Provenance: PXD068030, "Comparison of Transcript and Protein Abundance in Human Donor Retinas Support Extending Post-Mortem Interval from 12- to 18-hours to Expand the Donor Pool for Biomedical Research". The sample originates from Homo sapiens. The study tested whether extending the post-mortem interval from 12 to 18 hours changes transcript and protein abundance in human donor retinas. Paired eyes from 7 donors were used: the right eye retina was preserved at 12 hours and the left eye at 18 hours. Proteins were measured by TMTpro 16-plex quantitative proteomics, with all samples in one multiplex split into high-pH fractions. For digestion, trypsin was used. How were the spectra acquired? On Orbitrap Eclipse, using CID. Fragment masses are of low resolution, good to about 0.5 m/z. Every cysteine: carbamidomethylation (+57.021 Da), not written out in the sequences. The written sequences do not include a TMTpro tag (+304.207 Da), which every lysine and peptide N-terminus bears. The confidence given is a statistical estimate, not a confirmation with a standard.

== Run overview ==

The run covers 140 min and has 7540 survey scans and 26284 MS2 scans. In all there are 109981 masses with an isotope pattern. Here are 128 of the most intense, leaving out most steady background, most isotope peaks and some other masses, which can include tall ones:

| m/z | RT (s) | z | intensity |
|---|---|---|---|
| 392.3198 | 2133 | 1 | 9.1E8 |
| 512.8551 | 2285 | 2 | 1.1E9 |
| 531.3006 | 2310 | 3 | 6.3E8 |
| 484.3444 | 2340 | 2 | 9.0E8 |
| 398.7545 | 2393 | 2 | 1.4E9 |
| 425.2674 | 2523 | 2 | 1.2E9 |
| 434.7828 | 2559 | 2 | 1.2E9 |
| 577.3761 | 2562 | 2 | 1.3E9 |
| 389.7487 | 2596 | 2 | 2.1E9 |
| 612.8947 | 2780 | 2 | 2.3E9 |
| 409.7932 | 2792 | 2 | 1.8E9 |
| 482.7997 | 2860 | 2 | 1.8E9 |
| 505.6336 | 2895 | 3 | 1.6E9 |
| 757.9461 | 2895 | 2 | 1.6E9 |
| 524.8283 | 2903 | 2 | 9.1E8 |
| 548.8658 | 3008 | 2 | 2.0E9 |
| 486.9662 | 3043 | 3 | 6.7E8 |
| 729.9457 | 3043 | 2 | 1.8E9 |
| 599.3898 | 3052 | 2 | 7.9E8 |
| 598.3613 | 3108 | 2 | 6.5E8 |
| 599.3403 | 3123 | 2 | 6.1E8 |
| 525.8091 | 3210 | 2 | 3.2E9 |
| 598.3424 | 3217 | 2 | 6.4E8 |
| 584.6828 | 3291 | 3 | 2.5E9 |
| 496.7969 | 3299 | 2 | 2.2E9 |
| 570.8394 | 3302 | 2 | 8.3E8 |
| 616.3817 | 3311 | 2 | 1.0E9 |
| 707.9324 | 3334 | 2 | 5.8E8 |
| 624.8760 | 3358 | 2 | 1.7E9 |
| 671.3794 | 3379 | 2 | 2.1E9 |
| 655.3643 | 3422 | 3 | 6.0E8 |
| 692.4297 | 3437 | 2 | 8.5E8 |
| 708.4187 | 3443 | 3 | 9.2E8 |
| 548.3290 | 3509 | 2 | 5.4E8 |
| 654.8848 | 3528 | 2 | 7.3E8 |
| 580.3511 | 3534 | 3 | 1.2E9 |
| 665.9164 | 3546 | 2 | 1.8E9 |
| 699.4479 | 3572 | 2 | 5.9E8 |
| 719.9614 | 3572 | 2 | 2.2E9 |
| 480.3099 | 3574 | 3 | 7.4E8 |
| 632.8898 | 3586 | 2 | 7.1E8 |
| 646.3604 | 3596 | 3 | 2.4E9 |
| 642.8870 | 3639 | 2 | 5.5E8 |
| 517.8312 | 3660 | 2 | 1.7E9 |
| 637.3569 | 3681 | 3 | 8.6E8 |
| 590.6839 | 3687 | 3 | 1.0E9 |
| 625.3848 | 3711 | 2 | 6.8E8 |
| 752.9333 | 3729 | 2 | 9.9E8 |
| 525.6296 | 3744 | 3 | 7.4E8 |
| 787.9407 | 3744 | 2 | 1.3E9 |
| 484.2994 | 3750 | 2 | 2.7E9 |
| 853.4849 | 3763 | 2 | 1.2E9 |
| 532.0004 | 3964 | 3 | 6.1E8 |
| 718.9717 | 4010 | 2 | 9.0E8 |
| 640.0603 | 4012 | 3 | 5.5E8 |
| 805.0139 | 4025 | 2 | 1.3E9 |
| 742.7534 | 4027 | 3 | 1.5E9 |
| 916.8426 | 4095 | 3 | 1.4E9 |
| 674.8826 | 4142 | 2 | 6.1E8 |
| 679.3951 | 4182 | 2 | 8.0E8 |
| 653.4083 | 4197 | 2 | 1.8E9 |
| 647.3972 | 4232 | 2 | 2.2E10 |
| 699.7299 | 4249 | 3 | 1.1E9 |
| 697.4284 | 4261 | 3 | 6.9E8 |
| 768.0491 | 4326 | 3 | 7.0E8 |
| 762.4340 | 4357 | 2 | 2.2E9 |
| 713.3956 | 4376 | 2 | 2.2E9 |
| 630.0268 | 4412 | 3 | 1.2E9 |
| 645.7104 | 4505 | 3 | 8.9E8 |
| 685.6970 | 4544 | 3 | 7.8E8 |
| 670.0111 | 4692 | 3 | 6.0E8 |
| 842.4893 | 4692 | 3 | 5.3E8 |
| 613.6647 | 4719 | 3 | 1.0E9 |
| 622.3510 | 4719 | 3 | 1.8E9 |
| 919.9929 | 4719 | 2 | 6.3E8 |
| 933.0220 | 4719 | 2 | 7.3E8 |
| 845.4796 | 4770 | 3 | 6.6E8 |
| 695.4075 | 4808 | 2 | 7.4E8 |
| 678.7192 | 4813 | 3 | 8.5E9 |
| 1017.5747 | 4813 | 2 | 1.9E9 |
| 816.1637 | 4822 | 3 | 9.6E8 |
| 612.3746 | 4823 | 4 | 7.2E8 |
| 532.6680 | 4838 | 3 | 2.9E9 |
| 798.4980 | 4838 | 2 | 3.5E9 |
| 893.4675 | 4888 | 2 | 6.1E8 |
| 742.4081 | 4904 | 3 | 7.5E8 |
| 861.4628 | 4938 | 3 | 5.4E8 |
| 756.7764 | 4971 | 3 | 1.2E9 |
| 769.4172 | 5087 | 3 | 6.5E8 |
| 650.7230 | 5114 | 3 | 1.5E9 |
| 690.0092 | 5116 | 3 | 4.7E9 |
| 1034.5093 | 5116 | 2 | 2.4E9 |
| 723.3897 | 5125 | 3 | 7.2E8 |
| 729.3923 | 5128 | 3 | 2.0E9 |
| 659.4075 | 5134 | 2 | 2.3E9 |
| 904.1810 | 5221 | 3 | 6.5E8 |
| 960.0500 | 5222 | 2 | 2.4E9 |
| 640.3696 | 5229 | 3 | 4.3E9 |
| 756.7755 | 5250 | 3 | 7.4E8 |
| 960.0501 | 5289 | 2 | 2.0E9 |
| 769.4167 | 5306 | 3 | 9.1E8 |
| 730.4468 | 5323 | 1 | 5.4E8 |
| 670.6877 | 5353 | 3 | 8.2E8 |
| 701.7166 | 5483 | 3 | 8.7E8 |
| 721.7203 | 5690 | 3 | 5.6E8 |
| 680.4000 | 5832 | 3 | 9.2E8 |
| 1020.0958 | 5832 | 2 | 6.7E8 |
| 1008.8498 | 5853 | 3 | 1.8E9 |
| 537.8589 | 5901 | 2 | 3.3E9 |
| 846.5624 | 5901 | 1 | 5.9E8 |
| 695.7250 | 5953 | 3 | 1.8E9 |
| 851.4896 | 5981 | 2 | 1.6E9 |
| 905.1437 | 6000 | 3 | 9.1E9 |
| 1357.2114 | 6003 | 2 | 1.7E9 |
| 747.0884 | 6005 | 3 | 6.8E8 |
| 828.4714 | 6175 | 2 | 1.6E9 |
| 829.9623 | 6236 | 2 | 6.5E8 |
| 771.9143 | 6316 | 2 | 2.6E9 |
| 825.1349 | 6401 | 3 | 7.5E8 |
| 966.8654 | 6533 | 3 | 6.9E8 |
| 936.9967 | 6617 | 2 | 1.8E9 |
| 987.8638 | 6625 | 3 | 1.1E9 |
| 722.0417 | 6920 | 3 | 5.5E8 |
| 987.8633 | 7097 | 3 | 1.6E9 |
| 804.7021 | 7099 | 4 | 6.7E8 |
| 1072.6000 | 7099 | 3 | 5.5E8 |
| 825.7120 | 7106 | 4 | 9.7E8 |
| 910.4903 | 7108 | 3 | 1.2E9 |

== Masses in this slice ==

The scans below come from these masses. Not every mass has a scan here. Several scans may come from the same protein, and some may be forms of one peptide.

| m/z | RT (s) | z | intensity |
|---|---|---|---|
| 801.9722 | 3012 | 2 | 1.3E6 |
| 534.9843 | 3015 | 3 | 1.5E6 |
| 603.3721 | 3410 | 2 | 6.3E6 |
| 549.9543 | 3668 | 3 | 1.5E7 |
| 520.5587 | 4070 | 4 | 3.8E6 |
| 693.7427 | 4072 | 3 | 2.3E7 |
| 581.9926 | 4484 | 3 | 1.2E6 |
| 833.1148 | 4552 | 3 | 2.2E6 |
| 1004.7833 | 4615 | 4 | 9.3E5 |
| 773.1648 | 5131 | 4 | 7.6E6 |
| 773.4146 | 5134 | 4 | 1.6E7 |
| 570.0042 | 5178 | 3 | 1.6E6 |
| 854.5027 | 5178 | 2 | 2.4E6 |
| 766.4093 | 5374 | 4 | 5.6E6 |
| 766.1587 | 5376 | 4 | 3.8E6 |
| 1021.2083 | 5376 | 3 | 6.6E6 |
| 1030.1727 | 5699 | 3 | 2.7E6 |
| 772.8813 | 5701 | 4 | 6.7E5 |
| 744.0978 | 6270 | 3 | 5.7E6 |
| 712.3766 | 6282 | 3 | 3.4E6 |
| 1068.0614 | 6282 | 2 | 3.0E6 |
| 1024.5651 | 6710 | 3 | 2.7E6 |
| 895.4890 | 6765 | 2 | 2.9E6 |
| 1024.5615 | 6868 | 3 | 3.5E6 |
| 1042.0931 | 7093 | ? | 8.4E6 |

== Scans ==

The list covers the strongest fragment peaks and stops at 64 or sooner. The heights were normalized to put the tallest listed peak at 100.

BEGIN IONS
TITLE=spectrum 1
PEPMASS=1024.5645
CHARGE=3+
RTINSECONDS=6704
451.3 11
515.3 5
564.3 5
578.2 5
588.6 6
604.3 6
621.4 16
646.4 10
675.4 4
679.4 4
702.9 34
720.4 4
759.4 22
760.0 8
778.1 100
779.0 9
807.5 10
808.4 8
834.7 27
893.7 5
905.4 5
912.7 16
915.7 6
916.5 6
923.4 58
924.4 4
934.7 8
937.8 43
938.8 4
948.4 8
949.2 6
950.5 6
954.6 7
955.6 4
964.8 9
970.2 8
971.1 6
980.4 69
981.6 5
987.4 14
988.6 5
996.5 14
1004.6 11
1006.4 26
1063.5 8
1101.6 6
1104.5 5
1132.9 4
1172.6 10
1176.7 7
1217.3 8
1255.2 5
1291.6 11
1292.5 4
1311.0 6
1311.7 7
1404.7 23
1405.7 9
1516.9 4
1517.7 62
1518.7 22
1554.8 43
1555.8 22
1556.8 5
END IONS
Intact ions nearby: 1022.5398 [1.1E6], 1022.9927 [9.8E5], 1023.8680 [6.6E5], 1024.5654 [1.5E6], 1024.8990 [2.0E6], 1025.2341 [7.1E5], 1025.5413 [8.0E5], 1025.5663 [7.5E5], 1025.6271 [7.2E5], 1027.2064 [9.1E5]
Peak annotations:
451.3	y(1)+ +K
564.3	y(2)+ +L
621.4	y(3)+ +G
720.4	y(4)+ +V
807.5	y(5)+ +S
954.6	y(6)+ +F
1101.6	y(7)+ +F
1172.6	y(8)+ +A
1554.8	y(12)+
778.1	y(12)++
834.7	y(13)++ +L
675.4	b(4)+
948.4	b(7)+ +GSE
1063.5	b(8)+ +D
1291.6	b(10)+ +ID
646.4	b(10)++
1404.7	b(11)+ +I
702.9	b(11)++
1517.7	b(12)+ +L
759.4	b(12)++
950.5	b(16)++
1217.3	b(21)-H2O++
996.5	y(16)-NH3++ or y(16)-H2O++
949.2	b(7)+ 13C
955.6	y(6)+ 13C
1292.5	b(10)+ 13C
1405.7	b(11)+ 13C
1518.7	b(12)+ 13C
1555.8	y(12)+ 13C
Assignment: GIEAGSEDIDILPN(+0.98)GLAFFSVGLK
Assignment confidence: probable
Protein: Serum paraoxonase/arylesterase 2 (PON2, Q15165)

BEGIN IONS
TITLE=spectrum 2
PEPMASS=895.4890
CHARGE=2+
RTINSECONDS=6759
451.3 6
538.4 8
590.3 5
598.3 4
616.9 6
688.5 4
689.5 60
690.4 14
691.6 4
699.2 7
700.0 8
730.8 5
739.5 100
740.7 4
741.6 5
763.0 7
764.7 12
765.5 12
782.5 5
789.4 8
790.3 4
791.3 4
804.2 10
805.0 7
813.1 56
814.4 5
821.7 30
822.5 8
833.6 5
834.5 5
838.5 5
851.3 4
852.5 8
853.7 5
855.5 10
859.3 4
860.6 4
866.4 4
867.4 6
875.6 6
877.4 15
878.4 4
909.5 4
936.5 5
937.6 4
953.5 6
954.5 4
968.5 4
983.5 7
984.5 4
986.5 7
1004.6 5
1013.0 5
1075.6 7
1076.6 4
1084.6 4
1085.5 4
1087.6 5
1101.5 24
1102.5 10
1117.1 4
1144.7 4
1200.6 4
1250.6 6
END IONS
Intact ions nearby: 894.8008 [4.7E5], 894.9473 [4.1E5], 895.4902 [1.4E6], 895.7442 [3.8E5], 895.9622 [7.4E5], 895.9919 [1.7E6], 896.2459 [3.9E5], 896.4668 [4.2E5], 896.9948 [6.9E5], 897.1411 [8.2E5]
Peak annotations:
804.2	y(6)+
1101.5	y(9)+ +PSL
1200.6	y(10)+ +V
590.3	b(3)+ +DGI
689.5	b(4)+ +V
1087.6	b(8)+
1250.6	b(9)+ +Y
1084.6	y(9)-NH3+
855.5	b(6)-H2O+
968.5	b(7)-H2O+
690.4	b(4)+ 13C
805.0	y(6)+ 13C
1102.5	y(9)+ 13C
Assignment: DGIVPSLTYQVFF
Assignment confidence: confident
Protein: Unconventional myosin-VIIa (MYO7A, Q13402)

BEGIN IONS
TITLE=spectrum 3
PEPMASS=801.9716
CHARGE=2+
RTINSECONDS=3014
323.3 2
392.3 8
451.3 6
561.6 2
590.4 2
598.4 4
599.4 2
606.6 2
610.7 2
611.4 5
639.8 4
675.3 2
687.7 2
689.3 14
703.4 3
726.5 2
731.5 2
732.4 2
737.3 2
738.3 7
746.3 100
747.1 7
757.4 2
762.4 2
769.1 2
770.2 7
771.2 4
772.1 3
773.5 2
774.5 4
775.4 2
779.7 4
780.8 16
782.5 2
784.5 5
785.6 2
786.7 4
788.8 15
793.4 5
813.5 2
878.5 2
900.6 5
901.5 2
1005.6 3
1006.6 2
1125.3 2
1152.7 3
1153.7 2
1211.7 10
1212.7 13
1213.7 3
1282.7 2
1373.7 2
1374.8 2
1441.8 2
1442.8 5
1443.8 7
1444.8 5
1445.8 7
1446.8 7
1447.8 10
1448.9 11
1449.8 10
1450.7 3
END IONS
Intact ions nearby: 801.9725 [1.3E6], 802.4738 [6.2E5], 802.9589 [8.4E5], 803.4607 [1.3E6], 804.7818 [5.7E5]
Peak annotations:
451.3	y(1)+ +K
598.4	y(2)+ +F
726.5	y(3)+ +Q
813.5	y(4)+ +S
900.6	y(5)+ +S
1211.7	y(8)+ +PTL
392.3	b(1)+ +S
590.4	b(3)+ +PT
703.4	b(4)+ +L
1005.6	b(7)+ +SSQ
1152.7	b(8)+ +F
599.4	y(2)+ 13C
901.5	y(5)+ 13C
1006.6	b(7)+ 13C
1153.7	b(8)+ 13C
Assignment: SPTLSSQFK
Assignment confidence: probable
Protein: Unconventional myosin-VIIa (MYO7A, Q13402)

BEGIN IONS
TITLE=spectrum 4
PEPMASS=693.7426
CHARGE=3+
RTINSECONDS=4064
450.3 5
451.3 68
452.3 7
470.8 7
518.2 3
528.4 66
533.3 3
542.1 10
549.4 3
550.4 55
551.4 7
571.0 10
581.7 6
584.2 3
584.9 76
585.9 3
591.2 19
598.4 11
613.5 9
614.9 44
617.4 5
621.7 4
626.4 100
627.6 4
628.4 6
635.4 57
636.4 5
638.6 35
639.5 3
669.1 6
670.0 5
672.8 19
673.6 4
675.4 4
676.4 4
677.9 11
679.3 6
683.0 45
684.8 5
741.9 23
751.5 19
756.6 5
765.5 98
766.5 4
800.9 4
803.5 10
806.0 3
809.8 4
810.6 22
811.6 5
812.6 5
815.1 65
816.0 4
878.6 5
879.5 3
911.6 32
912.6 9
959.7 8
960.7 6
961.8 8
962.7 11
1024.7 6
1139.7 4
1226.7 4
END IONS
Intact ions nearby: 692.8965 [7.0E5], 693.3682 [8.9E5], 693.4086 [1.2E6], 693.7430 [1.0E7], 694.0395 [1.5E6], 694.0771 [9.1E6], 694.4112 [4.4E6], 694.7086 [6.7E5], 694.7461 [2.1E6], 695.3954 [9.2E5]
Peak annotations:
451.3	y(1)+ +K
550.4	y(2)+ +V
810.6	y(4)+ +LF
911.6	y(5)+ +T
1024.7	y(6)+ +I
1139.7	y(7)+ +D
803.5	b(5)+
470.8	b(6)++ +H
584.9	b(8)++ +DI
635.4	b(9)++ +T
765.5	b(11)++ +LF
815.1	b(12)++ +V
626.4	b(9)-H2O++
683.0	b(10)-H2O++
528.4	b(7)++ or b(3)-H2O+
452.3	y(1)+ 13C
551.4	y(2)+ 13C
811.6	y(4)+ 13C
912.6	y(5)+ 13C
Assignment: ALGQEHDITLFVK
Assignment confidence: confident
Protein: Chloride intracellular channel protein 6 (CLIC6, Q96NY7)

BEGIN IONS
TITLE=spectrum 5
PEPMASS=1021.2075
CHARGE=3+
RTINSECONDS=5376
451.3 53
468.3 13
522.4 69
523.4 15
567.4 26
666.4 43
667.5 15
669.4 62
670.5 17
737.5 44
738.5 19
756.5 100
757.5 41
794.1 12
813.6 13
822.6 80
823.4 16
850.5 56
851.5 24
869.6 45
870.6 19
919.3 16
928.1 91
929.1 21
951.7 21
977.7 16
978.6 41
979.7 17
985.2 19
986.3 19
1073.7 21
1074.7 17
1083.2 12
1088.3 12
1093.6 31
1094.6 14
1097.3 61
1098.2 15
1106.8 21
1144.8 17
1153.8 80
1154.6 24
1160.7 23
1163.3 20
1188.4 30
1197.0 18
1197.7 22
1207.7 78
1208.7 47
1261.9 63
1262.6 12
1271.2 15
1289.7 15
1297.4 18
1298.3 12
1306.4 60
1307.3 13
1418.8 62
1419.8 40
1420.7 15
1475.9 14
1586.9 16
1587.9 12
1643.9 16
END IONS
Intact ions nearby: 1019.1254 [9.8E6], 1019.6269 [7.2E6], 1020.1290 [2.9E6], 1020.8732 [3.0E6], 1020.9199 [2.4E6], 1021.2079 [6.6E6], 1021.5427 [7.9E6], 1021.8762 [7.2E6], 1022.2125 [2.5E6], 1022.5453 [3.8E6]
Peak annotations:
451.3	y(1)+ +K
522.4	y(2)+ +A
669.4	y(3)+ +F
756.5	y(4)+ +S
869.6	y(5)+ +L
1073.7	y(7)+ +GF
1160.7	y(8)+ +S
1289.7	y(9)+ +E
1475.9	y(11)+ +GE
928.1	y(15)++
985.2	y(16)++ +N
1106.8	y(18)++ +QD
1163.3	y(19)++ +L
468.3	b(1)+ +Y
567.4	b(2)+ +V
666.4	b(3)+ +V
737.5	b(4)+ +A
850.5	b(5)+ +L
978.6	b(6)+ +Q
1093.6	b(7)+ +D
1207.7	b(8)+ +N
1586.9	b(12)+
794.1	b(12)++
951.7	b(15)++ +GEE
1097.3	b(18)++ +SGF
1153.8	b(19)++ +L
1197.0	b(20)++ +S
1306.4	b(22)++ +FA
1088.3	b(18)-H2O++
1144.8	b(19)-H2O++
1188.4	b(20)-H2O++
1261.9	b(21)-H2O++
813.6	b(13)-H2O++ or y(13)-H2O++
822.6	y(13)++ or b(13)++
1418.8	y(10)+ or b(10)+
1643.9	y(13)+ or b(13)+
523.4	y(2)+ 13C
667.5	b(3)+ 13C
670.5	y(3)+ 13C
757.5	y(4)+ 13C
851.5	b(5)+ 13C
870.6	y(5)+ 13C
979.7	b(6)+ 13C
1074.7	y(7)+ 13C
1094.6	b(7)+ 13C
1208.7	b(8)+ 13C
1587.9	b(12)+ 13C
Assignment: YVVALQDNPNPAGEESGFLSFAK
Assignment confidence: confident
Protein: Unconventional myosin-VIIa (MYO7A, Q13402)

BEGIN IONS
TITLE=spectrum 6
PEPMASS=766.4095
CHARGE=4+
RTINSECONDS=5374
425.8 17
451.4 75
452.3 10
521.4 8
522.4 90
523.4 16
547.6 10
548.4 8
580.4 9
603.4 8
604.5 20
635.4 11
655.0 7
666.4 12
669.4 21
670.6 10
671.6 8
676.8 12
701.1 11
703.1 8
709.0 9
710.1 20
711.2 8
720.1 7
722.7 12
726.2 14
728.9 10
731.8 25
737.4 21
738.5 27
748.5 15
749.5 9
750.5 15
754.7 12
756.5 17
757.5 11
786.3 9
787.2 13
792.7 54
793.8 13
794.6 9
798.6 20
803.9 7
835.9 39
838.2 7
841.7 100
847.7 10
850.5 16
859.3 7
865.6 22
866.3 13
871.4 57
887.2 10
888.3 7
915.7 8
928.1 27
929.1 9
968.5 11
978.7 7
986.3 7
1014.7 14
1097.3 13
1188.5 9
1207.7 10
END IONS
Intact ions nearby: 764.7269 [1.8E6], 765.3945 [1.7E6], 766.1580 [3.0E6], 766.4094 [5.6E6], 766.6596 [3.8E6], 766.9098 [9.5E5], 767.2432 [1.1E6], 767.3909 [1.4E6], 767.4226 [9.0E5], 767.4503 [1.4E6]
Peak annotations:
451.4	y(1)+ +K
522.4	y(2)+ +A
669.4	y(3)+ +F
756.5	y(4)+ +S
928.1	y(15)++
666.4	b(3)+ +YVV
737.4	b(4)+ +A
850.5	b(5)+ +L
978.7	b(6)+ +Q
1207.7	b(8)+ +DN
887.2	b(14)++
1097.3	b(18)++
710.1	y(10)++ or b(10)++
738.5	y(11)++ or y(4)-H2O+
452.3	y(1)+ 13C
523.4	y(2)+ 13C
670.6	y(3)+ 13C
757.5	y(4)+ 13C
Assignment: YVVALQDNPNPAGEESGFLSFAK with an M+1 precursor
Assignment confidence: confident
Protein: Unconventional myosin-VIIa (MYO7A, Q13402)

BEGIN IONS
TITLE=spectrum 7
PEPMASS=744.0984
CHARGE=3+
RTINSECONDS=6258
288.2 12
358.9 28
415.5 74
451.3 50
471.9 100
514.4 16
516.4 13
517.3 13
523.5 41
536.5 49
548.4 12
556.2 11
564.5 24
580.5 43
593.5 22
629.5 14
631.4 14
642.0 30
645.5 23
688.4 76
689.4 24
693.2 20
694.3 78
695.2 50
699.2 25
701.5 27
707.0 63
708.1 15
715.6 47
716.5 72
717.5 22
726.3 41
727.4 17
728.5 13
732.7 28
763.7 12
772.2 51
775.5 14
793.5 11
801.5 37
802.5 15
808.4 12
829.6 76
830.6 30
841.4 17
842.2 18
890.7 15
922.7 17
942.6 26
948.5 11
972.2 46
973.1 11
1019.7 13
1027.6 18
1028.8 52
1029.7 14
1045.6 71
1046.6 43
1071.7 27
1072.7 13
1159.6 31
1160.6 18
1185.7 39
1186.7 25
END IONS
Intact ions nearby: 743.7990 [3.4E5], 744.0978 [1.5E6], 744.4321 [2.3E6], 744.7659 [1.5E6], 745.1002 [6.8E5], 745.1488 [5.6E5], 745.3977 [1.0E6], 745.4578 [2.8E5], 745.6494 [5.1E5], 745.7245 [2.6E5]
Peak annotations:
451.3	y(1)+ +K
564.5	y(2)+ +L
829.6	y(4)+ +QH
415.5	y(4)++
942.6	y(5)+ +I
471.9	y(5)++
775.5	b(4)+
516.4	b(6)++ +QQ
890.7	b(12)++
701.5	y(3)+ or b(9)++
830.6	y(4)+ 13C
Assignment: LIQ(+0.98)DQQEQIQHLK
Assignment confidence: possible
Competing matches: LIQDQQEQ(+0.98)IQHLK - unlikely
Protein: DNA repair protein RAD50 (RAD50, Q92878), if the peptide is right

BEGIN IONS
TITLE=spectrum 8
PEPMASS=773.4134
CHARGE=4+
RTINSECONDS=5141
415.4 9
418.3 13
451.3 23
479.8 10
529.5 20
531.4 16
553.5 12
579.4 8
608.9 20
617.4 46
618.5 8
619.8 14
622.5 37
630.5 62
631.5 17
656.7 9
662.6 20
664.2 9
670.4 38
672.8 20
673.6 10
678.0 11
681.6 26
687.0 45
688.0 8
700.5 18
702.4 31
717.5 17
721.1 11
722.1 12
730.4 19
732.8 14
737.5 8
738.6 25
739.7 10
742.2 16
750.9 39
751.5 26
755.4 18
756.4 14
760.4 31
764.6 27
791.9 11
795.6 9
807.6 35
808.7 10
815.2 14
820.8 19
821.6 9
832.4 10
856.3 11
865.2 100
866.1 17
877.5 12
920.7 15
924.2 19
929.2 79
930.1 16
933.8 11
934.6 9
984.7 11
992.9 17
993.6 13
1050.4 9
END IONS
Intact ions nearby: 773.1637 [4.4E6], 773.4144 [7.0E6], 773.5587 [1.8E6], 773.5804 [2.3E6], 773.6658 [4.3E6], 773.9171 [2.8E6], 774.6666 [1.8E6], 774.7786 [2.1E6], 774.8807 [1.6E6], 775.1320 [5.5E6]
Peak annotations:
451.3	y(1)+ +K
579.4	y(2)+ +Q
622.5	y(7)++
687.0	y(8)++ +E
750.9	y(9)++ +Q
807.6	y(10)++ +L
865.2	y(11)++ +D
929.2	y(12)++ +Q
418.3	b(1)+ +I
531.4	b(2)+ +L
630.5	b(3)+ +V
717.5	b(4)+ +S
877.5	b(5)+ +C
795.6	b(11)++
924.2	b(13)++ +QE
631.5	b(3)+ 13C
Assignment: ILVSCNNQQDLQEWVEHLQK with an M+1 precursor
Assignment confidence: likely
Protein: Rho guanine nucleotide exchange factor 7 (ARHGEF7, Q14155), if the peptide is right

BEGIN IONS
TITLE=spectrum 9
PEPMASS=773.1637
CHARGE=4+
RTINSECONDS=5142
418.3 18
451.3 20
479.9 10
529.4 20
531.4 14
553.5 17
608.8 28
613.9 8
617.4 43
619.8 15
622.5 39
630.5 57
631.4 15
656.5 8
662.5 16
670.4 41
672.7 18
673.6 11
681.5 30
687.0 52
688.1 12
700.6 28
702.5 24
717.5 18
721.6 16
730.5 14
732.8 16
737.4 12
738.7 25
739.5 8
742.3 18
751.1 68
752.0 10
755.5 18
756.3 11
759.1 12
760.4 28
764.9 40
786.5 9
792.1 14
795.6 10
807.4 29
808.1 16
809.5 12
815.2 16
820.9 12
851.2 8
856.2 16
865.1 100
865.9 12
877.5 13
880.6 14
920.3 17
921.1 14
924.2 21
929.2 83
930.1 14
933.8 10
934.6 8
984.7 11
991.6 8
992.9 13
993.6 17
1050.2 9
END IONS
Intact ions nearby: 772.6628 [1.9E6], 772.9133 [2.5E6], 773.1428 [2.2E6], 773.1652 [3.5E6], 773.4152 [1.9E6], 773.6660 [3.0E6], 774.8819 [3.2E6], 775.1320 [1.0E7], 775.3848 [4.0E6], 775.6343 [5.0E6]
Peak annotations:
451.3	y(1)+ +K
622.5	y(7)++
687.0	y(8)++ +E
751.1	y(9)++ +Q
807.4	y(10)++ +L
865.1	y(11)++ +D
929.2	y(12)++ +Q
1050.2	y(14)++ +NQ
418.3	b(1)+ +I
531.4	b(2)+ +L
630.5	b(3)+ +V
717.5	b(4)+ +S
877.5	b(5)+ +C
991.6	b(6)+ +N
681.5	b(9)++ +NQQ
795.6	b(11)++ +DL
924.2	b(13)++ +QE
631.4	b(3)+ 13C
Assignment: ILVSCNNQQDLQEWVEHLQK
Assignment confidence: confident
Protein: Rho guanine nucleotide exchange factor 7 (ARHGEF7, Q14155)

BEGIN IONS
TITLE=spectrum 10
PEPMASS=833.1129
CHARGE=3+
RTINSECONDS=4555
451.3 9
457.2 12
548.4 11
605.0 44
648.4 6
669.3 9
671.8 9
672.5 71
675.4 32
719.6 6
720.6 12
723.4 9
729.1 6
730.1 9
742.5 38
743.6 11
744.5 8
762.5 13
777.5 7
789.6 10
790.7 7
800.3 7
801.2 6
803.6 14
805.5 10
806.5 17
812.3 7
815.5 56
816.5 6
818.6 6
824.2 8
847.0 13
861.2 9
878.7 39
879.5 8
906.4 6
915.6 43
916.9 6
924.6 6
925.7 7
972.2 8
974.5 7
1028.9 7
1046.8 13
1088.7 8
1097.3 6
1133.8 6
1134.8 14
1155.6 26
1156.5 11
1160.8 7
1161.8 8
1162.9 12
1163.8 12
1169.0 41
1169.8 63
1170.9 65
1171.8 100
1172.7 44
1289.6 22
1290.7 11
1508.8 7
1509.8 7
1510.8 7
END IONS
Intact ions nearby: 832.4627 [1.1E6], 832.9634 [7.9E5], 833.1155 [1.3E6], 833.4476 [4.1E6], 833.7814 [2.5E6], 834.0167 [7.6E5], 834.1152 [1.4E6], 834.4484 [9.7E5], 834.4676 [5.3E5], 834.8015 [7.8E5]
Peak annotations:
451.3	y(1)+ +K
548.4	y(2)+ +P
742.5	y(4)+ +PP
605.0	y(7)++ +YFR
861.2	y(11)++
925.7	y(12)++ +E
1046.8	y(14)++ +LE
648.4	b(3)+ +TLE
777.5	b(4)+ +E
924.6	b(5)+ +F
1289.6	b(8)+ +SYD
878.7	b(11)++ +YFR
906.4	b(5)-H2O+
743.6	y(4)+ 13C
1290.7	b(8)+ 13C
Assignment: TLEEFSYDYFRPPPK
Assignment confidence: confident
Protein: Unconventional myosin-VIIa (MYO7A, Q13402)

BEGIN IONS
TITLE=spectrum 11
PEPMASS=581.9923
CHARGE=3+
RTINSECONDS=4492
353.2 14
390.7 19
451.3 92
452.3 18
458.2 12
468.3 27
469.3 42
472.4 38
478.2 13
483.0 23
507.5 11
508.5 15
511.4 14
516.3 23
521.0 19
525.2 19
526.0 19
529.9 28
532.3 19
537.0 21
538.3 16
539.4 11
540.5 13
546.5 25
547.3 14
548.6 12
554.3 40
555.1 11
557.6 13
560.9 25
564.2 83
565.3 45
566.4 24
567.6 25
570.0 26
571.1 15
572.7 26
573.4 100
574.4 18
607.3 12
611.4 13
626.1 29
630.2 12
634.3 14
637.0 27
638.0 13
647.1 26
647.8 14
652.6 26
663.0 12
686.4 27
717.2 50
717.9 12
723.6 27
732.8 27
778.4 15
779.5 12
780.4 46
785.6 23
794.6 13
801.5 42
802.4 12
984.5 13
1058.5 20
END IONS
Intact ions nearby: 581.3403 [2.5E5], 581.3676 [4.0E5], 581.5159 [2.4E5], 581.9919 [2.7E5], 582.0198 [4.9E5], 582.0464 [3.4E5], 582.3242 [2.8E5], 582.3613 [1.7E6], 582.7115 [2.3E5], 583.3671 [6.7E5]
Peak annotations:
573.4	y(5)+
686.4	y(6)+ +L
801.5	y(7)+ +D
483.0	y(8)++ +Y
511.4	y(9)++ +G
647.1	y(12)++ +ISA
780.4	b(5)+
472.4	b(6)++ +Y
1058.5	b(7)+ +D
529.9	b(7)++
785.6	b(12)++
574.4	y(5)+ 13C
802.4	y(7)+ 13C
Assignment: FISAGYDLPTISR
Assignment confidence: confident
Protein: Caskin-1 (CASKIN1, Q8WXD9)

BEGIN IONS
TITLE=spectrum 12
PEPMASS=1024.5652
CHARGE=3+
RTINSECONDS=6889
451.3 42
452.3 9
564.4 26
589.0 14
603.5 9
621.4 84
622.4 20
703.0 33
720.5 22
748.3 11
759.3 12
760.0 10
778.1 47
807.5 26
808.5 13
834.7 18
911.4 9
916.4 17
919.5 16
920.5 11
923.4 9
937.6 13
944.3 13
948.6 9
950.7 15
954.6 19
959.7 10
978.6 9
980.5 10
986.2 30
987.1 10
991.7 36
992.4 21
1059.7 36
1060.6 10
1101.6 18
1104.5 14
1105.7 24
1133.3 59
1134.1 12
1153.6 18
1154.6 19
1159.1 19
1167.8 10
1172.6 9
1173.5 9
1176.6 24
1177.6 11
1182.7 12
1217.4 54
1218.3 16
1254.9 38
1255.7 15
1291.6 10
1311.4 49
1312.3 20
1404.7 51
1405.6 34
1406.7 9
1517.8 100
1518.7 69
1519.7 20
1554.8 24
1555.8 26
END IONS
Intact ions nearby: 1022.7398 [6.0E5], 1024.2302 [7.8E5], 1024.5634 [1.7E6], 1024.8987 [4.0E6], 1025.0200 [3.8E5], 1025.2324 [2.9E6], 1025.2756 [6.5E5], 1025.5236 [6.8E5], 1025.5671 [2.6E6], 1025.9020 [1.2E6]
Same precursor as scan 1, but 3 min later. The peaks in common include scan 1's y(4)+, y(5)+, y(6)+, y(7)+, y(8)+, y(12)+, y(12)++ and y(13)++.
Peak annotations:
451.3	y(1)+ +K
564.4	y(2)+ +L
621.4	y(3)+ +G
720.5	y(4)+ +V
807.5	y(5)+ +S
954.6	y(6)+ +F
1101.6	y(7)+ +F
1172.6	y(8)+ +A
1554.8	y(12)+
778.1	y(12)++
834.7	y(13)++ +L
1176.6	b(9)+
1291.6	b(10)+ +D
1404.7	b(11)+ +I
703.0	b(11)++
1517.8	b(12)+ +L
759.3	b(12)++
950.7	b(16)++
986.2	b(17)++ +A
1059.7	b(18)++ +F
1133.3	b(19)++ +F
1254.9	b(22)++ +SVG
1311.4	b(23)++ +L
1167.8	b(20)-H2O++
1217.4	b(21)-H2O++
948.6	y(15)++ or b(7)+
452.3	y(1)+ 13C
622.4	y(3)+ 13C
808.5	y(5)+ 13C
1177.6	b(9)+ 13C
1405.6	b(11)+ 13C
1518.7	b(12)+ 13C
1555.8	y(12)+ 13C
Assignment: GIEAGSEDIDILPN(+0.98)GLAFFSVGLK
Assignment confidence: probable
Protein: Serum paraoxonase/arylesterase 2 (PON2, Q15165)

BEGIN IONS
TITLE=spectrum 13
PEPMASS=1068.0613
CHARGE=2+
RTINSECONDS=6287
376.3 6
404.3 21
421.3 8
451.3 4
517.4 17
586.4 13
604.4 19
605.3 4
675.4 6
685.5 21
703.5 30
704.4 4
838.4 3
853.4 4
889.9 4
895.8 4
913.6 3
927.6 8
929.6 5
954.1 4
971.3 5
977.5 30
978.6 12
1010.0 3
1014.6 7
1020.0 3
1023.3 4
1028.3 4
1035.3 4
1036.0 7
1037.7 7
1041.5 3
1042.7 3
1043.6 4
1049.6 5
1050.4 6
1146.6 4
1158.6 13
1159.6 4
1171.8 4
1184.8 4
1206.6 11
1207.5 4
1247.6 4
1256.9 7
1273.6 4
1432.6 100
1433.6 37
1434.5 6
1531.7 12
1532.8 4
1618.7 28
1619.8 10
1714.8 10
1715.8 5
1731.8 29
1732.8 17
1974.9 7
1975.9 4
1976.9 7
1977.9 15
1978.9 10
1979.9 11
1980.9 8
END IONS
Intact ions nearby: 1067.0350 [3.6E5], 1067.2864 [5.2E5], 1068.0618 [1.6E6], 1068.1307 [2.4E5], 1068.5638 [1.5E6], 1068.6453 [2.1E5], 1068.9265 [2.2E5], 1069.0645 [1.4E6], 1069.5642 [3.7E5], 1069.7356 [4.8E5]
Peak annotations:
421.3	y(3)+ +FVR
977.5	y(7)+
1206.6	y(9)+ +ND
1432.6	y(11)+ +PE
1531.7	y(12)+ +V
1618.7	y(13)+ +S
1731.8	y(14)+ +L
404.3	b(1)+ +V
517.4	b(2)+ +L
604.4	b(3)+ +S
703.5	b(4)+ +V
929.6	b(6)+ +PE
1043.6	b(7)+ +N
1158.6	b(8)+ +D
586.4	b(3)-H2O+
685.5	b(4)-H2O+
376.3	a(1)+
675.4	a(4)+
1714.8	b(12)+ or y(14)-NH3+
605.3	b(3)+ 13C
704.4	b(4)+ 13C
978.6	y(7)+ 13C
1159.6	b(8)+ 13C
1207.5	y(9)+ 13C
1433.6	y(11)+ 13C
1532.8	y(12)+ 13C
1619.8	y(13)+ 13C
1732.8	y(14)+ 13C
Assignment: VLSVPENDFFFDFVR
Assignment confidence: confident
Protein: Unconventional myosin-VIIa (MYO7A, Q13402)

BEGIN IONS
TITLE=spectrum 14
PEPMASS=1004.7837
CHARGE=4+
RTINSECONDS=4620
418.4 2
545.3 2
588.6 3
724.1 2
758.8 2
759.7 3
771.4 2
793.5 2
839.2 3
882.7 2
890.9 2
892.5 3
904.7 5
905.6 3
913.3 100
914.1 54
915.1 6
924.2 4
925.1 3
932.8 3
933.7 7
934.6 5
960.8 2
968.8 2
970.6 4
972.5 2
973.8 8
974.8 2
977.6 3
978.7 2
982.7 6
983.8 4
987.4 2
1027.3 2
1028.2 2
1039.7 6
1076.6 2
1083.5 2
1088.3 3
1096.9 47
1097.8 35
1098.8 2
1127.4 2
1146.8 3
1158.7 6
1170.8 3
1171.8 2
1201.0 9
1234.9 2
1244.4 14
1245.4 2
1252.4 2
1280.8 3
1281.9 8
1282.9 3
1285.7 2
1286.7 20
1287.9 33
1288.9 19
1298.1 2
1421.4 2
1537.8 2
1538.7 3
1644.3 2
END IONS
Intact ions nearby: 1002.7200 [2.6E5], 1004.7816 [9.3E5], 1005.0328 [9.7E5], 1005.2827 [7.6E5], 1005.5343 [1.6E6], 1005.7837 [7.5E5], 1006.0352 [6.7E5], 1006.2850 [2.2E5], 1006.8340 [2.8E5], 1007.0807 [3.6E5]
Peak annotations:
545.3	y(4)+
771.4	y(6)+ +PE
913.3	y(15)++
970.6	y(16)++ +D
1170.8	y(20)++
1421.4	y(25)++
418.4	b(1)+ +L
793.5	b(4)+ +YLV
839.2	b(12)++
982.7	b(15)++ +STV
1096.9	b(17)++ +LD
1201.0	b(29)+++
1158.7	b(7)-NH3+
973.8	b(15)-H2O++
Assignment: LYLVRPEQAAACSTVLDPNVLVTCNRPEQEIR
Assignment confidence: probable
Protein: Ephrin-B1 (EFNB1, P98172)

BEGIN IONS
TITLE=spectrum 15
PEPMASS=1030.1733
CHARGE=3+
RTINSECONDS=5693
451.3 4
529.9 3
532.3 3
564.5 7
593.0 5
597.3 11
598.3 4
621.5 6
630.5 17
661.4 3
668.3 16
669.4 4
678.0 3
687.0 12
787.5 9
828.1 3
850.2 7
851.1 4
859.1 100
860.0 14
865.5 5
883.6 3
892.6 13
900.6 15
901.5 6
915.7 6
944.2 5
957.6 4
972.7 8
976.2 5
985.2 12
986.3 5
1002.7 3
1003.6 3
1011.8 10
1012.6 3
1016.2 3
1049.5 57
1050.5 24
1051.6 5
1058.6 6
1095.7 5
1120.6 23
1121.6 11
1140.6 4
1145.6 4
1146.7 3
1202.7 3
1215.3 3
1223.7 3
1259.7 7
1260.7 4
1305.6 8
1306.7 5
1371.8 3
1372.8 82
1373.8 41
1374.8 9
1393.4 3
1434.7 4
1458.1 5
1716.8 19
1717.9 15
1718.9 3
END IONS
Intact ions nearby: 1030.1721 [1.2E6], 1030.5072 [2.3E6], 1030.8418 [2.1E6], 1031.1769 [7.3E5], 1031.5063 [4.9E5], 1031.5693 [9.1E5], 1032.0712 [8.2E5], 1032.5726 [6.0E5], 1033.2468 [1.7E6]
Peak annotations:
532.3	y(4)+
661.4	y(5)+ +E
865.5	y(7)+ +GF
1049.5	y(9)+ +PS
1120.6	y(10)+ +A
1305.6	y(12)+ +GQ
1434.7	y(13)+ +E
1716.8	y(16)+ +PGQ
859.1	y(16)++
915.7	y(17)++ +L
944.2	y(18)++ +G
972.7	y(19)++ +G
1016.2	y(20)++ +S
787.5	b(4)+
900.6	b(5)+ +L
957.6	b(6)+ +G
1058.6	b(7)+ +T
1145.6	b(8)+ +S
1202.7	b(9)+ +G
1259.7	b(10)+ +G
630.5	b(10)++
1372.8	b(11)+ +L
687.0	b(11)++
828.1	b(14)++ +PGQ
892.6	b(15)++ +E
985.2	b(17)++ +GQ
1393.4	b(25)++
1011.8	b(18)-H2O++
901.5	b(5)+ 13C
1050.5	y(9)+ 13C
1121.6	y(10)+ 13C
1146.7	b(8)+ 13C
1260.7	b(10)+ 13C
1306.7	y(12)+ 13C
1373.8	b(11)+ 13C
1717.9	y(16)+ 13C
Assignment: MFGFLGTSGGLPGQEGQAPSGFEDLER
Assignment confidence: confident
Protein: Unconventional myosin-VIIa (MYO7A, Q13402)

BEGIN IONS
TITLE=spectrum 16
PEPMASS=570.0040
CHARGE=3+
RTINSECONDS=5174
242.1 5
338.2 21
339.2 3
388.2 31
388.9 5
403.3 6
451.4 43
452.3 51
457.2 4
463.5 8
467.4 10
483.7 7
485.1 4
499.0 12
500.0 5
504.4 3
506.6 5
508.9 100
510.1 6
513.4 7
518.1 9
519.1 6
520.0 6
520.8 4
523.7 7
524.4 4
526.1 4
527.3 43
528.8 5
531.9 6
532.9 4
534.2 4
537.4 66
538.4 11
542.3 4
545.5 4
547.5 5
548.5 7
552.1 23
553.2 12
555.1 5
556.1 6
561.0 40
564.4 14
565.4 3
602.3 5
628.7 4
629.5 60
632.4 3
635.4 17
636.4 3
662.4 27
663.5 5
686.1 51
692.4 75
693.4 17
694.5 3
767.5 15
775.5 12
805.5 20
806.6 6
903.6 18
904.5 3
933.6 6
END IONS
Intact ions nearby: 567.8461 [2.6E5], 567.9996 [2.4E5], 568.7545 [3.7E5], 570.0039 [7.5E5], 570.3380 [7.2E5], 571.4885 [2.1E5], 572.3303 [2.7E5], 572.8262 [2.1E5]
Peak annotations:
338.2	y(2)+ +YR
451.4	y(3)+ +I
564.4	y(4)+ +L
635.4	y(5)+ +A
692.4	y(6)+ +G
805.5	y(7)+ +L
403.3	y(7)++
933.6	y(8)+ +Q
467.4	y(8)++
662.4	b(3)+ +EEV
775.5	b(4)+ +L
903.6	b(5)+ +Q
452.3	b(5)++
508.9	b(6)++ +L
537.4	b(7)++ +G
629.5	b(9)++ +AL
686.1	b(10)++ +I
767.5	b(11)++ +Y
565.4	y(4)+ 13C
636.4	y(5)+ 13C
663.5	b(3)+ 13C
693.4	y(6)+ 13C
806.6	y(7)+ 13C
904.5	b(5)+ 13C
Assignment: EEVLQLGALIYR
Assignment confidence: confident
Protein: Unconventional myosin-VIIa (MYO7A, Q13402)

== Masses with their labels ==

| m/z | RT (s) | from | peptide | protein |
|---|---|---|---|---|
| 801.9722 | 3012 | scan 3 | SPTLSSQFK | MYO7A |
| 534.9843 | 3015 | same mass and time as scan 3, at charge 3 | SPTLSSQFK | MYO7A |
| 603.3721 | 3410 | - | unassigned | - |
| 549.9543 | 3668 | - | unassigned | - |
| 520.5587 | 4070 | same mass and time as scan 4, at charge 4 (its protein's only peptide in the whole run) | ALGQEHDITLFVK | CLIC6 (rests on one peptide) |
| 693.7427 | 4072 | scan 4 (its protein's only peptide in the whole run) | ALGQEHDITLFVK | CLIC6 (rests on one peptide) |
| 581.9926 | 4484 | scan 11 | FISAGYDLPTISR | CASKIN1 |
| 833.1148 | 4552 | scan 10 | TLEEFSYDYFRPPPK | MYO7A |
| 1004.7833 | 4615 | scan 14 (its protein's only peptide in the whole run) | LYLVRPEQAAACSTVLDPNVLVTCNRPEQEIR | EFNB1 (rests on one peptide) |
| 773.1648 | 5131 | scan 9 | ILVSCNNQQDLQEWVEHLQK | ARHGEF7 |
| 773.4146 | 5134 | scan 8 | ILVSCNNQQDLQEWVEHLQK with an M+1 precursor (uncertain) | ARHGEF7, if the peptide is right |
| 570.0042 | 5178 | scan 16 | EEVLQLGALIYR | MYO7A |
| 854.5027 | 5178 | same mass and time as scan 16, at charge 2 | EEVLQLGALIYR | MYO7A |
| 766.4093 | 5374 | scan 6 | YVVALQDNPNPAGEESGFLSFAK with an M+1 precursor | MYO7A |
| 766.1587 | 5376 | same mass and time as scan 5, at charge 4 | YVVALQDNPNPAGEESGFLSFAK | MYO7A |
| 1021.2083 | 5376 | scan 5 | YVVALQDNPNPAGEESGFLSFAK | MYO7A |
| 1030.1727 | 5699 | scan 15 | MFGFLGTSGGLPGQEGQAPSGFEDLER | MYO7A |
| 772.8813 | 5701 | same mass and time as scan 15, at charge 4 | MFGFLGTSGGLPGQEGQAPSGFEDLER | MYO7A |
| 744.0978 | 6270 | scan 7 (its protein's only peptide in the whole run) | LIQ(+0.98)DQQEQIQHLK (only a guess) | RAD50, if the peptide is right (rests on one peptide) |
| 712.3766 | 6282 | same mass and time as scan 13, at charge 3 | VLSVPENDFFFDFVR | MYO7A |
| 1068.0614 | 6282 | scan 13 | VLSVPENDFFFDFVR | MYO7A |
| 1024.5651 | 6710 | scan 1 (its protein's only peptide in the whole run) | GIEAGSEDIDILPN(+0.98)GLAFFSVGLK | PON2 (rests on one peptide) |
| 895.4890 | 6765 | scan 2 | DGIVPSLTYQVFF | MYO7A |
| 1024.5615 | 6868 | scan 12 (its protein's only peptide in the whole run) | GIEAGSEDIDILPN(+0.98)GLAFFSVGLK | PON2 (rests on one peptide) |
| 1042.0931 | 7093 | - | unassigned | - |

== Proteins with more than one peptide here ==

- Scans 2, 3, 5, 6, 10, 13, 15 and 16: 7 peptides of Unconventional myosin-VIIa (MYO7A, Q13402). These scans cover residues 607-615, 946-972, 1607-1629, 1713-1727, 1953-1967, 1981-1993 and 2032-2043 of its 2215 residues.